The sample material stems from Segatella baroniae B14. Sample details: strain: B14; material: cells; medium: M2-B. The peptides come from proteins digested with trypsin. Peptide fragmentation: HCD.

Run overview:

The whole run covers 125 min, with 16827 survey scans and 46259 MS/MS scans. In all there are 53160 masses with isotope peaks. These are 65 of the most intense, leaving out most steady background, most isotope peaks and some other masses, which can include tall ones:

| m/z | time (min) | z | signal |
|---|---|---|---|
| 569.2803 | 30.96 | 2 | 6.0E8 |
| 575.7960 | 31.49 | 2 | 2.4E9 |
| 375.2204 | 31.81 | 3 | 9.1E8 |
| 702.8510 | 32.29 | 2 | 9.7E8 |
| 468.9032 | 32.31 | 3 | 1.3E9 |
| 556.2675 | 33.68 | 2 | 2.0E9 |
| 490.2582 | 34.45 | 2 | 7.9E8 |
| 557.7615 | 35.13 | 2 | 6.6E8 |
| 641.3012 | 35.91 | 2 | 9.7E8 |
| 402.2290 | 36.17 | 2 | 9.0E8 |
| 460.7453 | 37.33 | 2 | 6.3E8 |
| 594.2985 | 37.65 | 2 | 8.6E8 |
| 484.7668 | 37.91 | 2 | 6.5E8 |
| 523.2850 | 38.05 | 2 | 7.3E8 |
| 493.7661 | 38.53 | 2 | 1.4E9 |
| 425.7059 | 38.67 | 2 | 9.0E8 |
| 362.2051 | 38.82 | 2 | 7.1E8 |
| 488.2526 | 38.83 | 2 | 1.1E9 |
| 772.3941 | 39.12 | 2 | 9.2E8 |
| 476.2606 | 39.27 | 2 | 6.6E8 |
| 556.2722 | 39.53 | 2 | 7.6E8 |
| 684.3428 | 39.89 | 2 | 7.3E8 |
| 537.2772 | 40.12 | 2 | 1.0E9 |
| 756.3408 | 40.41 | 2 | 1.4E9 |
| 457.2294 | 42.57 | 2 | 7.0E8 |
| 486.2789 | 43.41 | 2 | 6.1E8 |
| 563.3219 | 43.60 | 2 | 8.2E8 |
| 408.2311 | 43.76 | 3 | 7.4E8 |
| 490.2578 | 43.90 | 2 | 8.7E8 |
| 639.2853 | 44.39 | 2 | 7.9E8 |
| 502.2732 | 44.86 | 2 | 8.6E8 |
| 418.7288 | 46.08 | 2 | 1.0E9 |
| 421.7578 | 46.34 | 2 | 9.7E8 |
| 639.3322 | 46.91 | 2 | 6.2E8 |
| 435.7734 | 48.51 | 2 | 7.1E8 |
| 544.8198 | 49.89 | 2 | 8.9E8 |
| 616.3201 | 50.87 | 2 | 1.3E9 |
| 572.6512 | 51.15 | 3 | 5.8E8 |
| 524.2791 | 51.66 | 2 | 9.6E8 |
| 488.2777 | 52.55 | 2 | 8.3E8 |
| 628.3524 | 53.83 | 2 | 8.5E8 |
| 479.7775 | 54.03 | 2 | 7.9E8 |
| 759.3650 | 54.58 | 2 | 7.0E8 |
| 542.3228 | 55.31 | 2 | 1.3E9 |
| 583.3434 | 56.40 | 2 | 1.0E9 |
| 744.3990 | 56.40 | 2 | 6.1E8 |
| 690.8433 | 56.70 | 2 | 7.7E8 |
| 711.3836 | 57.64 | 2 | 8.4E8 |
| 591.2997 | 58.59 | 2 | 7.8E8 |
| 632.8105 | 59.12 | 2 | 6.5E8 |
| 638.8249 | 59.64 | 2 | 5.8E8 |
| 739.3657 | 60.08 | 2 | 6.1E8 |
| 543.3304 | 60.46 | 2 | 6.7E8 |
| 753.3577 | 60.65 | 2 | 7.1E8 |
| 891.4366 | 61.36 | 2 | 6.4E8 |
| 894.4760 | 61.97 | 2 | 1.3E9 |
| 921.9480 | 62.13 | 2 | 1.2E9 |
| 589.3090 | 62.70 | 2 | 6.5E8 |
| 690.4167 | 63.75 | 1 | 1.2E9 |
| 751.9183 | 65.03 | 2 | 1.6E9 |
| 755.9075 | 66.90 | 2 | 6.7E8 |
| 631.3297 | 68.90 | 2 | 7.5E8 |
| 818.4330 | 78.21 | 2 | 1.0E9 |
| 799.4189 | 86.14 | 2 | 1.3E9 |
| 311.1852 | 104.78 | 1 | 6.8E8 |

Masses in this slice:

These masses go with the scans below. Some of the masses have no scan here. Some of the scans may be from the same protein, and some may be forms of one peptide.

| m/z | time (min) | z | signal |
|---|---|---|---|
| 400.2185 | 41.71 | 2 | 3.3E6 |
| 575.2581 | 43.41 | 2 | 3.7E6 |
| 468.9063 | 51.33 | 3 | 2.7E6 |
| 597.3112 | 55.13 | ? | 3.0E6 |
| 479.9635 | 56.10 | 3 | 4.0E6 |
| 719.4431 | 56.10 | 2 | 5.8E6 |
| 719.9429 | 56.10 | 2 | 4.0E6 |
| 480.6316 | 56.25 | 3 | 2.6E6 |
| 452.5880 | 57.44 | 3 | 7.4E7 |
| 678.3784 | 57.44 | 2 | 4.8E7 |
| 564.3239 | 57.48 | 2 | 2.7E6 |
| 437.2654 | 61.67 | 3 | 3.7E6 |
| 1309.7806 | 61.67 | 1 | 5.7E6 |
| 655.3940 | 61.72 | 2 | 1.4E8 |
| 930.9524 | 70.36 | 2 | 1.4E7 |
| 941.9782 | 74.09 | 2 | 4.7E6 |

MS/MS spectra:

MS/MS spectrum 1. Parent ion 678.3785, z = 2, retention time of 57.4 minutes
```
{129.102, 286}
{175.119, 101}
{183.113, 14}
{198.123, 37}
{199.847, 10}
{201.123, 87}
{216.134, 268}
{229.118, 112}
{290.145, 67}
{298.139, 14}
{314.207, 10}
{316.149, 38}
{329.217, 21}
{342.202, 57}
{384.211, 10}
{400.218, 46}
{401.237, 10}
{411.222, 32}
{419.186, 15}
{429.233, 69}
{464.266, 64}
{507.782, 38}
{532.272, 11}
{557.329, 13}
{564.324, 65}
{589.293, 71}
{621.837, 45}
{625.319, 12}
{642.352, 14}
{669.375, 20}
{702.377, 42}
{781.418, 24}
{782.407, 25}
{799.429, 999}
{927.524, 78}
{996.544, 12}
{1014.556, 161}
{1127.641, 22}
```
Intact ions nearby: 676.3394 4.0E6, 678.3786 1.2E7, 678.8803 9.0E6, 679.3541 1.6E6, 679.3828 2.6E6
Peak annotations:
- 175.119: y1 +R
- 290.145: y2 +D
- 419.186: y3 +E
- 532.272: y4 +L
- 589.293: y5 +G
- 702.377: y6 +L
- 799.429: y7 +P
- 400.218: y7²⁺
- 927.524: y8 +K
- 464.266: y8²⁺
- 1014.556: y9 +S
- 507.782: y9²⁺
- 1127.641: y10 +I
- 564.324: y10²⁺
- 621.837: y11²⁺ +D
- 229.118: b2 +LD
- 342.202: b3 +I
- 429.233: b4 +S
- 557.329: b5 +K
- 781.418: y7-H2O
- 782.407: y7-NH3
- 996.544: y9-H2O
- 411.222: b4-H2O
- 201.123: a2
- 314.207: a3
- 401.237: a4
- 669.375: parent-H2O²⁺
- 198.123: int(SK-H2O)
- 216.134: int(SK)
- 298.139: int(DIS-H2O)
- 316.149: int(DIS)
- 329.217: int(ISK)
- 625.319: int(PLGLED)
What it could be:
- LDISKPLGLEDR (prob. 99%)
Protein: Putative lipoprotein (PBR_1095, D8E006, Segatella baroniae)

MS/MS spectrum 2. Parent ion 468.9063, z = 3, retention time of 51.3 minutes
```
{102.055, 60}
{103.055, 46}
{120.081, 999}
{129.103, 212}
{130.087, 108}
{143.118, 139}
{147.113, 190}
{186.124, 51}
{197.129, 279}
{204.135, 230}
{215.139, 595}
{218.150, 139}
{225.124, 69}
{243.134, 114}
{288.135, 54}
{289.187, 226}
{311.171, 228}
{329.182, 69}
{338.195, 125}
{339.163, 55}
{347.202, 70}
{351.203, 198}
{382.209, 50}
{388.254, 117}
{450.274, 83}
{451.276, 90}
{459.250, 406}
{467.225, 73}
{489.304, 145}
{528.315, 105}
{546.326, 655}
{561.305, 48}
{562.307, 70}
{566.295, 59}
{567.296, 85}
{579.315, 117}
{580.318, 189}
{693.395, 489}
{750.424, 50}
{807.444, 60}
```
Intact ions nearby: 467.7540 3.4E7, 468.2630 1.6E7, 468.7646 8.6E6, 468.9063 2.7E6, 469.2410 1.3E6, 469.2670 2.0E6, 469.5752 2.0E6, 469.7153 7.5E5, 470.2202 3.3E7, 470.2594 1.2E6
Peak annotations:
- 147.113: y1 +K
- 129.103: y1-H2O
- 130.087: y1-NH3
- 102.055: imm. E
What it could be:
- DC[Propionamide]ENLEEIKIK (prob. 30%)
- IQC[Carbamidomethyl]LEGLSEEVK (prob. 5%)
Protein: Putative lipoprotein (PBR_1095, D8E006, Segatella baroniae), if the peptide is right

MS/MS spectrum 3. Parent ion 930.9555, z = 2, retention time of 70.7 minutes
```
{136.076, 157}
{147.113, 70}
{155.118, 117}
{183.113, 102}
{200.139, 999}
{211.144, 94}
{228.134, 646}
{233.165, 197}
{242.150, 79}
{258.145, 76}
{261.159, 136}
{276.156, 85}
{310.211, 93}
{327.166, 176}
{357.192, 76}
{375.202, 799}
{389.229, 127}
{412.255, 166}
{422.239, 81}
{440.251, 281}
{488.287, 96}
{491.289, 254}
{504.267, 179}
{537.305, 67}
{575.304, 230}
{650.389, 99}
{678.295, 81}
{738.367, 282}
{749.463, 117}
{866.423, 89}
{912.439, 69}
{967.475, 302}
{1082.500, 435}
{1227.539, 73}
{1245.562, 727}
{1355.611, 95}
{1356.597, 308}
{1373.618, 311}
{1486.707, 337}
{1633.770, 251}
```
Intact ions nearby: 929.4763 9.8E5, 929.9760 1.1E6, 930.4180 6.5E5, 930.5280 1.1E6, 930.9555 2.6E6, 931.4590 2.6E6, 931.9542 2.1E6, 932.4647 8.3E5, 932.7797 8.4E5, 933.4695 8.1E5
Peak annotations:
- 147.113: y1 +K
- 276.156: y2 +E
- 504.267: y4 +DI
- 575.304: y5 +A
- 738.367: y6 +Y
- 866.423: y7 +Q
- 967.475: y8 +T
- 1082.500: y9 +D
- 1245.562: y10 +Y
- 1373.618: y11 +Q
- 1486.707: y12 +L
- 1633.770: y13 +F
- 228.134: b2 +NI
- 375.202: b3 +F
- 488.287: b4 +L
- 258.145: y2-H2O
- 1355.611: y11-H2O
- 1356.597: y11-NH3
- 357.192: b3-H2O
- 200.139: a2
- 233.165: int(IF-CO)
- 242.150: int(LQ)
- 261.159: int(IF)
- 136.076: imm. Y
What it could be:
- NIFLQYDTQYADIEK (prob. 99%)
Protein: Putative lipoprotein (PBR_1095, D8E006, Segatella baroniae)

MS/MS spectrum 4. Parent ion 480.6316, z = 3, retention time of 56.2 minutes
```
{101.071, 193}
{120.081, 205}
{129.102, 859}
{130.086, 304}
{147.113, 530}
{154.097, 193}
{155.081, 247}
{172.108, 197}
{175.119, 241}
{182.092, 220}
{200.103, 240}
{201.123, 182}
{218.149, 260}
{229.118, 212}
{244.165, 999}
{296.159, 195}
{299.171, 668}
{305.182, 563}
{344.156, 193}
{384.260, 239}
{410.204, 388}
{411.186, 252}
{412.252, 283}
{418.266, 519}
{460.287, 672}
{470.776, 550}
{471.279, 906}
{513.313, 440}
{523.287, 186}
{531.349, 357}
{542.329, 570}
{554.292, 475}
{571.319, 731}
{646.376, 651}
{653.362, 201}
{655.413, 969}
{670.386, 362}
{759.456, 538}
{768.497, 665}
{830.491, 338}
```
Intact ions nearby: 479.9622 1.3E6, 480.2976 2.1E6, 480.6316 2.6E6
Peak annotations:
- 147.113: y1 +K
- 244.165: y2 +P
- 542.329: y5 +ANL
- 655.413: y6 +L
- 768.497: y7 +I
- 571.319: b5
- 670.386: b6 +V
- 129.102: y1-H2O
- 130.086: y1-NH3
- 554.292: b5-NH3
- 653.362: b6-NH3
- 299.171: int(LAN)
- 344.156: int(TNQ)
- 412.252: int(ILAN)
- 101.071: imm. Q
What it could be:
- KVTNQVILANLPK at M+2 (prob. 99%)
Protein: Putative lipoprotein (PBR_1095, D8E006, Segatella baroniae)

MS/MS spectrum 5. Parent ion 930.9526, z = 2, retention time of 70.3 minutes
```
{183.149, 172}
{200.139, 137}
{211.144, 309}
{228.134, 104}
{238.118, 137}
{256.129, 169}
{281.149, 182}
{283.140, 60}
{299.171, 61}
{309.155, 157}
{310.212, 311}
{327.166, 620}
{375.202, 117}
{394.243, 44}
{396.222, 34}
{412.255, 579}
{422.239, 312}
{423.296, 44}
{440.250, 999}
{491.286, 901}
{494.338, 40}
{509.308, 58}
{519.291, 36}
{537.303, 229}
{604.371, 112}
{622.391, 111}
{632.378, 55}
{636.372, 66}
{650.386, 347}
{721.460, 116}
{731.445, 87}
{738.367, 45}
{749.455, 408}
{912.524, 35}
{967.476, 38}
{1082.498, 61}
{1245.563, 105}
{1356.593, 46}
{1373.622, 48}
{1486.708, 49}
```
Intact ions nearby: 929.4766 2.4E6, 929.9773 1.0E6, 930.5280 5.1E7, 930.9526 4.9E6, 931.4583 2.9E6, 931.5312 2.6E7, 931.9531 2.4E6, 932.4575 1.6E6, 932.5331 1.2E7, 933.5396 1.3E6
Same precursor as scan 3 and at about the same time. Recurring here: that scan's b2, b3, y6, y8, y9, y10, y11 and y12.
Peak annotations:
- 738.367: y6
- 967.476: y8 +TQ
- 1082.498: y9 +D
- 1245.563: y10 +Y
- 1373.622: y11 +Q
- 1486.708: y12 +L
- 228.134: b2 +NI
- 375.202: b3 +F
- 1356.593: y11-NH3
- 200.139: a2
What it could be:
- NIFLQYDTQYADIEK (prob. 90%)
Protein: Putative lipoprotein (PBR_1095, D8E006, Segatella baroniae)

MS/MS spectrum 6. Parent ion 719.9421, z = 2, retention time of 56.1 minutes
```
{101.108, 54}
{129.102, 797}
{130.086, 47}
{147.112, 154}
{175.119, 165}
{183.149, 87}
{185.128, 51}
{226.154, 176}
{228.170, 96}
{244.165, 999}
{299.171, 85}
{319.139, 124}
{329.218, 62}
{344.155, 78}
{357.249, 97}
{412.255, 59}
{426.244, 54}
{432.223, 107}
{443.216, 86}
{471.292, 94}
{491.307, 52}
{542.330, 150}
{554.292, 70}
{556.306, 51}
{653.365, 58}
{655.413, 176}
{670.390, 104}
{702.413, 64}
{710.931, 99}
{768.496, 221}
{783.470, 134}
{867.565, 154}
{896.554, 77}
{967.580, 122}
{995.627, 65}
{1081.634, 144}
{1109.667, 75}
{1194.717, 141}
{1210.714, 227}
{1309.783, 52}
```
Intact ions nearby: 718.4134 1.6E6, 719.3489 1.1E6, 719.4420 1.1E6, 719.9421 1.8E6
Peak annotations:
- 147.112: y1 +K
- 244.165: y2 +P
- 357.249: y3 +L
- 471.292: y4 +N
- 542.330: y5 +A
- 655.413: y6 +L
- 768.496: y7 +I
- 867.565: y8 +V
- 995.627: y9 +Q
- 1109.667: y10 +N
- 1210.714: y11 +T
- 1309.783: y12 +V
- 228.170: b2 +KV
- 329.218: b3 +T
- 670.390: b6 +NQV
- 783.470: b7 +I
- 896.554: b8 +L
- 1081.634: b10 +AN
- 1194.717: b11 +L
- 129.102: y1-H2O
- 130.086: y1-NH3
- 226.154: y2-H2O
- 554.292: b5-NH3
- 653.365: b6-NH3
- 101.108: a1
- 710.931: parent-NH3²⁺
- 185.128: int(LA)
- 299.171: int(LAN)
- 344.155: int(TNQ)
- 412.255: int(ILAN)
What it could be:
- KVTNQVILANLPK at M+1 (prob. 99%)
Protein: Putative lipoprotein (PBR_1095, D8E006, Segatella baroniae)

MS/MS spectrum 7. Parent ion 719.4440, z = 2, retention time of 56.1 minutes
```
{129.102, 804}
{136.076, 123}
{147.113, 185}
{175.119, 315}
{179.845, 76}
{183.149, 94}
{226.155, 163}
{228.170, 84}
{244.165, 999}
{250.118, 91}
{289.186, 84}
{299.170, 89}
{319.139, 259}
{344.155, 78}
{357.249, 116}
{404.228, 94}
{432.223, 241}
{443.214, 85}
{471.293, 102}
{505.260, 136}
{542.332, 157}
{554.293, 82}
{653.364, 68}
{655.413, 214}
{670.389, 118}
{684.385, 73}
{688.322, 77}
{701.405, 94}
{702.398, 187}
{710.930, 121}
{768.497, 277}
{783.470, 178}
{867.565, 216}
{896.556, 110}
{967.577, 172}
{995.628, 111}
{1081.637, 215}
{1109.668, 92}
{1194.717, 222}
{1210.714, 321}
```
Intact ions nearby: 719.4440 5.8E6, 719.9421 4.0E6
Peak annotations:
- 147.113: y1 +K
- 244.165: y2 +P
- 357.249: y3 +L
- 471.293: y4 +N
- 542.332: y5 +A
- 655.413: y6 +L
- 768.497: y7 +I
- 867.565: y8 +V
- 995.628: y9 +Q
- 1109.668: y10 +N
- 1210.714: y11 +T
- 228.170: b2 +KV
- 670.389: b6
- 783.470: b7 +I
- 896.556: b8 +L
- 1081.637: b10 +AN
- 1194.717: b11 +L
- 129.102: y1-H2O
- 226.155: y2-H2O
- 554.293: b5-NH3
- 653.364: b6-NH3
- 710.930: parent-NH3²⁺
- 299.170: int(LAN)
- 344.155: int(TNQ)
What it could be:
- KVTNQVILANLPK (prob. 99%)
Protein: Putative lipoprotein (PBR_1095, D8E006, Segatella baroniae)

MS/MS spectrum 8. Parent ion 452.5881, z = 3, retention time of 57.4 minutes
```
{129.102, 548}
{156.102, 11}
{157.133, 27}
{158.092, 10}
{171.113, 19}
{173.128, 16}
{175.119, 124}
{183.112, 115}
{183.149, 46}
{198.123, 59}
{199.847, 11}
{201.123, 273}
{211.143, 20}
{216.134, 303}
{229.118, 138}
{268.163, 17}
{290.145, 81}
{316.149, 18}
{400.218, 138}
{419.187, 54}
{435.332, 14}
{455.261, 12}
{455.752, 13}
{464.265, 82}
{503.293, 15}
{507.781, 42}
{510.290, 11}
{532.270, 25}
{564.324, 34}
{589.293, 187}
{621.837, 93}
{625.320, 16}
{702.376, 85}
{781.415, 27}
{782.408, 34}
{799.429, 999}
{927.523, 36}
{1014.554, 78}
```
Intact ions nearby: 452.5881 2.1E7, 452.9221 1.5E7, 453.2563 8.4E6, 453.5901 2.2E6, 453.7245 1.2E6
The same neutral mass as scan 1, at another charge and at about the same time. Shared peaks include that scan's y7, y7²⁺, y8, y8²⁺, y9, y9²⁺, y10²⁺ and y11²⁺.
Peak annotations:
- 175.119: y1 +R
- 290.145: y2 +D
- 419.187: y3 +E
- 532.270: y4 +L
- 589.293: y5 +G
- 702.376: y6 +L
- 799.429: y7 +P
- 400.218: y7²⁺
- 927.523: y8 +K
- 464.265: y8²⁺
- 1014.554: y9 +S
- 507.781: y9²⁺
- 564.324: y10²⁺ +I
- 621.837: y11²⁺ +D
- 229.118: b2 +LD
- 158.092: y1-NH3
- 781.415: y7-H2O
- 782.408: y7-NH3
- 455.261: y8-H2O²⁺
- 455.752: y8-NH3²⁺
- 201.123: a2
- 171.113: int(LG)
- 183.149: int(PL-CO)
- 198.123: int(SK-H2O)
- 211.143: int(PL)
- 216.134: int(SK)
- 268.163: int(PLG)
- 316.149: int(DIS)
- 510.290: int(PLGLE)
- 625.320: int(PLGLED)
What it could be:
- LDISKPLGLEDR (prob. 99%)
Protein: Putative lipoprotein (PBR_1095, D8E006, Segatella baroniae)

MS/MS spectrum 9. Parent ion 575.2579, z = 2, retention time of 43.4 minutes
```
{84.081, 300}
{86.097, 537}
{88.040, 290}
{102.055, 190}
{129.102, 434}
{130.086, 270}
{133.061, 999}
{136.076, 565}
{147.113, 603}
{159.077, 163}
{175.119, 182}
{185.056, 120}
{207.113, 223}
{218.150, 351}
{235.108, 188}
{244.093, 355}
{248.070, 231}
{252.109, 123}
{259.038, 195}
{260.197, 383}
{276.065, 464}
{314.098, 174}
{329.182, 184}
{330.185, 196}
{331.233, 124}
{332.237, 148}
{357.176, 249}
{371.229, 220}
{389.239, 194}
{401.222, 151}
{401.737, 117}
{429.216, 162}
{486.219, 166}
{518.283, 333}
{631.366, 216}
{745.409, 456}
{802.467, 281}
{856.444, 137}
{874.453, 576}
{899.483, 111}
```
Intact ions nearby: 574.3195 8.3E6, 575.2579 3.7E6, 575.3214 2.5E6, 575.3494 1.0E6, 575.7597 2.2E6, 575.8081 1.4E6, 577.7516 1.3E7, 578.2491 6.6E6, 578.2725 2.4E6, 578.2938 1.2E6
Peak annotations:
- 147.113: y1 +K
- 260.197: y2 +I
- 389.239: y3 +E
- 518.283: y4 +E
- 631.366: y5 +L
- 745.409: y6 +N
- 874.453: y7 +E
- 276.065: b2 +DC[Carbamidomethyl]
- 129.102: y1-H2O
- 130.086: y1-NH3
- 371.229: y3-H2O
- 856.444: y7-H2O
- 429.216: y7-NH3²⁺
- 88.040: a1
- 248.070: a2
- 244.093: int(EN)
- 357.176: int(ENL)
- 486.219: int(ENLE)
- 84.081: imm. K-NH3
- 86.097: imm. L/I
- 102.055: imm. E
What it could be:
- DC[Carbamidomethyl]ENLEEIK (prob. 99%)
Protein: Putative lipoprotein (PBR_1095, D8E006, Segatella baroniae)

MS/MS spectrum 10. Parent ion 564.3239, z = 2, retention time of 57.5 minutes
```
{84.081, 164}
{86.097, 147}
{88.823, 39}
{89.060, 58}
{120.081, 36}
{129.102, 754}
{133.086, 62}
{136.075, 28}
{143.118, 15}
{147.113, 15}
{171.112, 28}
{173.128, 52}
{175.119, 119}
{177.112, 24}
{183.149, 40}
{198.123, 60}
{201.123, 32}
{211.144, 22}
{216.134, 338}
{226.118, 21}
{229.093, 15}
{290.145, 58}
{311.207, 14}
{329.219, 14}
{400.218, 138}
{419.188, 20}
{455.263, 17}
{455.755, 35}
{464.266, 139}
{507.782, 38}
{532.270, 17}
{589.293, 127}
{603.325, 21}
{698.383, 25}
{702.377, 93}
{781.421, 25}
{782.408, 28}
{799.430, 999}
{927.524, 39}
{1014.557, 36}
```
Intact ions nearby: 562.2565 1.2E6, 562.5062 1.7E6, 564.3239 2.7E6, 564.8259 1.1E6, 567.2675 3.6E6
Against scan 1, the neutral mass is about 228.11 Da lighter. The peaks in common include scan 1's y5, y6, y7, y7²⁺, y8, y8²⁺, y9 and y9²⁺. Moved by the same mass: that scan's b4 to 201.123 (b2 here), b5 to 329.219 (b3 here).
Peak annotations:
- 175.119: y1 +R
- 290.145: y2 +D
- 419.188: y3 +E
- 532.270: y4 +L
- 589.293: y5 +G
- 702.377: y6 +L
- 799.430: y7 +P
- 400.218: y7²⁺
- 927.524: y8 +K
- 464.266: y8²⁺
- 1014.557: y9 +S
- 507.782: y9²⁺
- 201.123: b2 +IS
- 329.219: b3 +K
- 781.421: y7-H2O
- 782.408: y7-NH3
- 455.263: y8-H2O²⁺
- 455.755: y8-NH3²⁺
- 311.207: b3-H2O
- 173.128: a2
- 143.118: int(LG-CO)
- 171.112: int(LG)
- 183.149: int(PL-CO)
- 198.123: int(SK-H2O)
- 211.144: int(PL)
- 216.134: int(SK)
- 84.081: imm. K-NH3
- 86.097: imm. L/I
What it could be:
- ISKPLGLEDR (prob. 99%)
Protein: Putative lipoprotein (PBR_1095, D8E006, Segatella baroniae)

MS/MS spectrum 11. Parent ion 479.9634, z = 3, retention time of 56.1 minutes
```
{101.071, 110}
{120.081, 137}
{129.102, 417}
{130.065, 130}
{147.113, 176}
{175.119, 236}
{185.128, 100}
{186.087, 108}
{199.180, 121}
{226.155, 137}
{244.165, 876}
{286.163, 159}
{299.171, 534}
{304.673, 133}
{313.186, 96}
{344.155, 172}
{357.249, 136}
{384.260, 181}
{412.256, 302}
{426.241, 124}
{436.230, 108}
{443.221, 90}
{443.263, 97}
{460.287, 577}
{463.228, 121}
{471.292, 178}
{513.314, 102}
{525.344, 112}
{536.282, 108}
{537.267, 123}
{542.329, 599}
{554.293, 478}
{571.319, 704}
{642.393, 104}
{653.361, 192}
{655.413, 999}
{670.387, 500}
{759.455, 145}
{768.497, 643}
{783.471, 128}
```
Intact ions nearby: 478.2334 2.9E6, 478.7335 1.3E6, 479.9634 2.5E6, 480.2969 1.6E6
Same neutral mass as scan 7, in a different charge state and at about the same time. The peaks in common include that scan's b7, y1, y2, y3, y4, y5, y6 and y7.
Peak annotations:
- 147.113: y1 +K
- 244.165: y2 +P
- 357.249: y3 +L
- 471.292: y4 +N
- 542.329: y5 +A
- 655.413: y6 +L
- 768.497: y7 +I
- 443.263: b4
- 571.319: b5 +Q
- 286.163: b5²⁺
- 670.387: b6 +V
- 783.471: b7 +I
- 129.102: y1-H2O
- 226.155: y2-H2O
- 554.293: b5-NH3
- 653.361: b6-NH3
- 642.393: a6
- 185.128: int(LA)
- 186.087: int(AN)
- 299.171: int(LAN)
- 344.155: int(TNQ)
- 412.256: int(ILAN)
- 101.071: imm. Q
What it could be:
- KVTNQVILANLPK (prob. 99%)
Protein: Putative lipoprotein (PBR_1095, D8E006, Segatella baroniae)

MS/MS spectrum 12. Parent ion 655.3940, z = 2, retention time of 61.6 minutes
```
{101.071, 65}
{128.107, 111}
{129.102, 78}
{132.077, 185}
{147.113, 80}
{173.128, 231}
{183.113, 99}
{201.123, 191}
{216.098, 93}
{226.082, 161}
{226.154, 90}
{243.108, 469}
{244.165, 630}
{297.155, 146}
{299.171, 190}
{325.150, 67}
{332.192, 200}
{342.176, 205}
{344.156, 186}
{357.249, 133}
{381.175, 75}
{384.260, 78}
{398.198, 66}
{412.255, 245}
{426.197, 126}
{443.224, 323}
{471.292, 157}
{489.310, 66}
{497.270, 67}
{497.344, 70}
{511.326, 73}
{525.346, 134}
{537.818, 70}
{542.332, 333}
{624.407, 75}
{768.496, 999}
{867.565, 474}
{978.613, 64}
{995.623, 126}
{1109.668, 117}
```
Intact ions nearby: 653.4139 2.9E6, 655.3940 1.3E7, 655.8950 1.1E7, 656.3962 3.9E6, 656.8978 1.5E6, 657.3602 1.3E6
Relative to scan 11, this peptide measures about 128.09 Da lighter. The peaks in common include scan 11's y1, y2, y3, y4, y5 and y7. Shifted by that mass: scan 11's b5 to 443.224 (b4 here).
Peak annotations:
- 147.113: y1 +K
- 244.165: y2 +P
- 357.249: y3 +L
- 471.292: y4 +N
- 542.332: y5 +A
- 768.496: y7 +IL
- 867.565: y8 +V
- 995.623: y9 +Q
- 1109.668: y10 +N
- 201.123: b2 +VT
- 443.224: b4 +NQ
- 129.102: y1-H2O
- 226.154: y2-H2O
- 183.113: b2-H2O
- 297.155: b3-H2O
- 426.197: b4-NH3
- 173.128: a2
- 216.098: int(TN)
- 243.108: int(NQ)
- 299.171: int(LAN)
- 342.176: int(NQV)
- 344.156: int(TNQ)
- 412.255: int(ILAN)
- 101.071: imm. Q
What it could be:
- VTNQVILANLPK (prob. 99%)
Protein: Putative lipoprotein (PBR_1095, D8E006, Segatella baroniae)

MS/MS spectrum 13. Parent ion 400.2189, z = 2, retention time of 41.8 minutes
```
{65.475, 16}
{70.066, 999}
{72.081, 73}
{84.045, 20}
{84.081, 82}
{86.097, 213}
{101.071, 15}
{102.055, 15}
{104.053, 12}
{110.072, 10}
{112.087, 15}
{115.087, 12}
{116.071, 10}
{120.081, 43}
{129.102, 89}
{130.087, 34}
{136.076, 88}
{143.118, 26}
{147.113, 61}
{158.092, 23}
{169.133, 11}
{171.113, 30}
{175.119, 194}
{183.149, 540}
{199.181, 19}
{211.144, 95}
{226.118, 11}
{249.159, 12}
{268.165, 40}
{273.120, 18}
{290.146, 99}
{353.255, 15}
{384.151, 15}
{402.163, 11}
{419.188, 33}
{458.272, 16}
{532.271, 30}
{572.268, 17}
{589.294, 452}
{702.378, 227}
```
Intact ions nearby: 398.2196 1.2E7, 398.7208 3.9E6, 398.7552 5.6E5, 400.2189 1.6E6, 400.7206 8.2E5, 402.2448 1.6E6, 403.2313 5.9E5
Relative to scan 10, this peptide measures about 328.21 Da lighter. Shared peaks include that scan's y1, y2, y3, y4, y5 and y6.
Peak annotations:
- 175.119: y1 +R
- 290.146: y2 +D
- 419.188: y3 +E
- 532.271: y4 +L
- 589.294: y5 +G
- 702.378: y6 +L
- 211.144: b2 +PL
- 268.165: b3 +G
- 158.092: y1-NH3
- 273.120: y2-NH3
- 402.163: y3-NH3
- 572.268: y5-NH3
- 183.149: a2
- 143.118: int(LG-CO)
- 171.113: int(LG)
- 70.066: imm. P
- 84.045: imm. E-H2O
- 86.097: imm. L/I
- 102.055: imm. E
- 112.087: imm. R-NH3
What it could be:
- PLGLEDR (prob. 99%)
Protein: Putative lipoprotein (PBR_1095, D8E006, Segatella baroniae)

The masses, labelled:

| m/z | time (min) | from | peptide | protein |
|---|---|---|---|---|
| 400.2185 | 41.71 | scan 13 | PLGLEDR | Putative lipoprotein (D8E006) |
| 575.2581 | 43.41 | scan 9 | DC[Carbamidomethyl]ENLEEIK | Putative lipoprotein (D8E006) |
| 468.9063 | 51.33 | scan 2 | DC[Propionamide]ENLEEIKIK (only a guess) | Putative lipoprotein (D8E006), if the peptide is right |
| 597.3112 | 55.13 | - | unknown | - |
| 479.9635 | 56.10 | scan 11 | KVTNQVILANLPK | Putative lipoprotein (D8E006) |
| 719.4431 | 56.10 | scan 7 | KVTNQVILANLPK | Putative lipoprotein (D8E006) |
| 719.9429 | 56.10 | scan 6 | KVTNQVILANLPK at M+1 | Putative lipoprotein (D8E006) |
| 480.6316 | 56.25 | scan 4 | KVTNQVILANLPK at M+2 | Putative lipoprotein (D8E006) |
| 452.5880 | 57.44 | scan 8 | LDISKPLGLEDR | Putative lipoprotein (D8E006) |
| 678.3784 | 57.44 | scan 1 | LDISKPLGLEDR | Putative lipoprotein (D8E006) |
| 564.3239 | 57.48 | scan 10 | ISKPLGLEDR | Putative lipoprotein (D8E006) |
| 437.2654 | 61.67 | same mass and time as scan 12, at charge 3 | VTNQVILANLPK | Putative lipoprotein (D8E006) |
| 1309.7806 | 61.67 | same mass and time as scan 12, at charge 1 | VTNQVILANLPK | Putative lipoprotein (D8E006) |
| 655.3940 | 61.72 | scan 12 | VTNQVILANLPK | Putative lipoprotein (D8E006) |
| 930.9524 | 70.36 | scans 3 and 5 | NIFLQYDTQYADIEK | Putative lipoprotein (D8E006) |
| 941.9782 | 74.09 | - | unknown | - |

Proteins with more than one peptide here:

- Scans 1, 3, 4, 5, 6, 7, 8, 9, 10, 11, 12 and 13: 7 peptides of Putative lipoprotein (PBR_1095, D8E006, Segatella baroniae). These scans cover residues 221-232, 235-249, 358-366 and 373-385 of its 479 residues. Scan 2 may belong here too.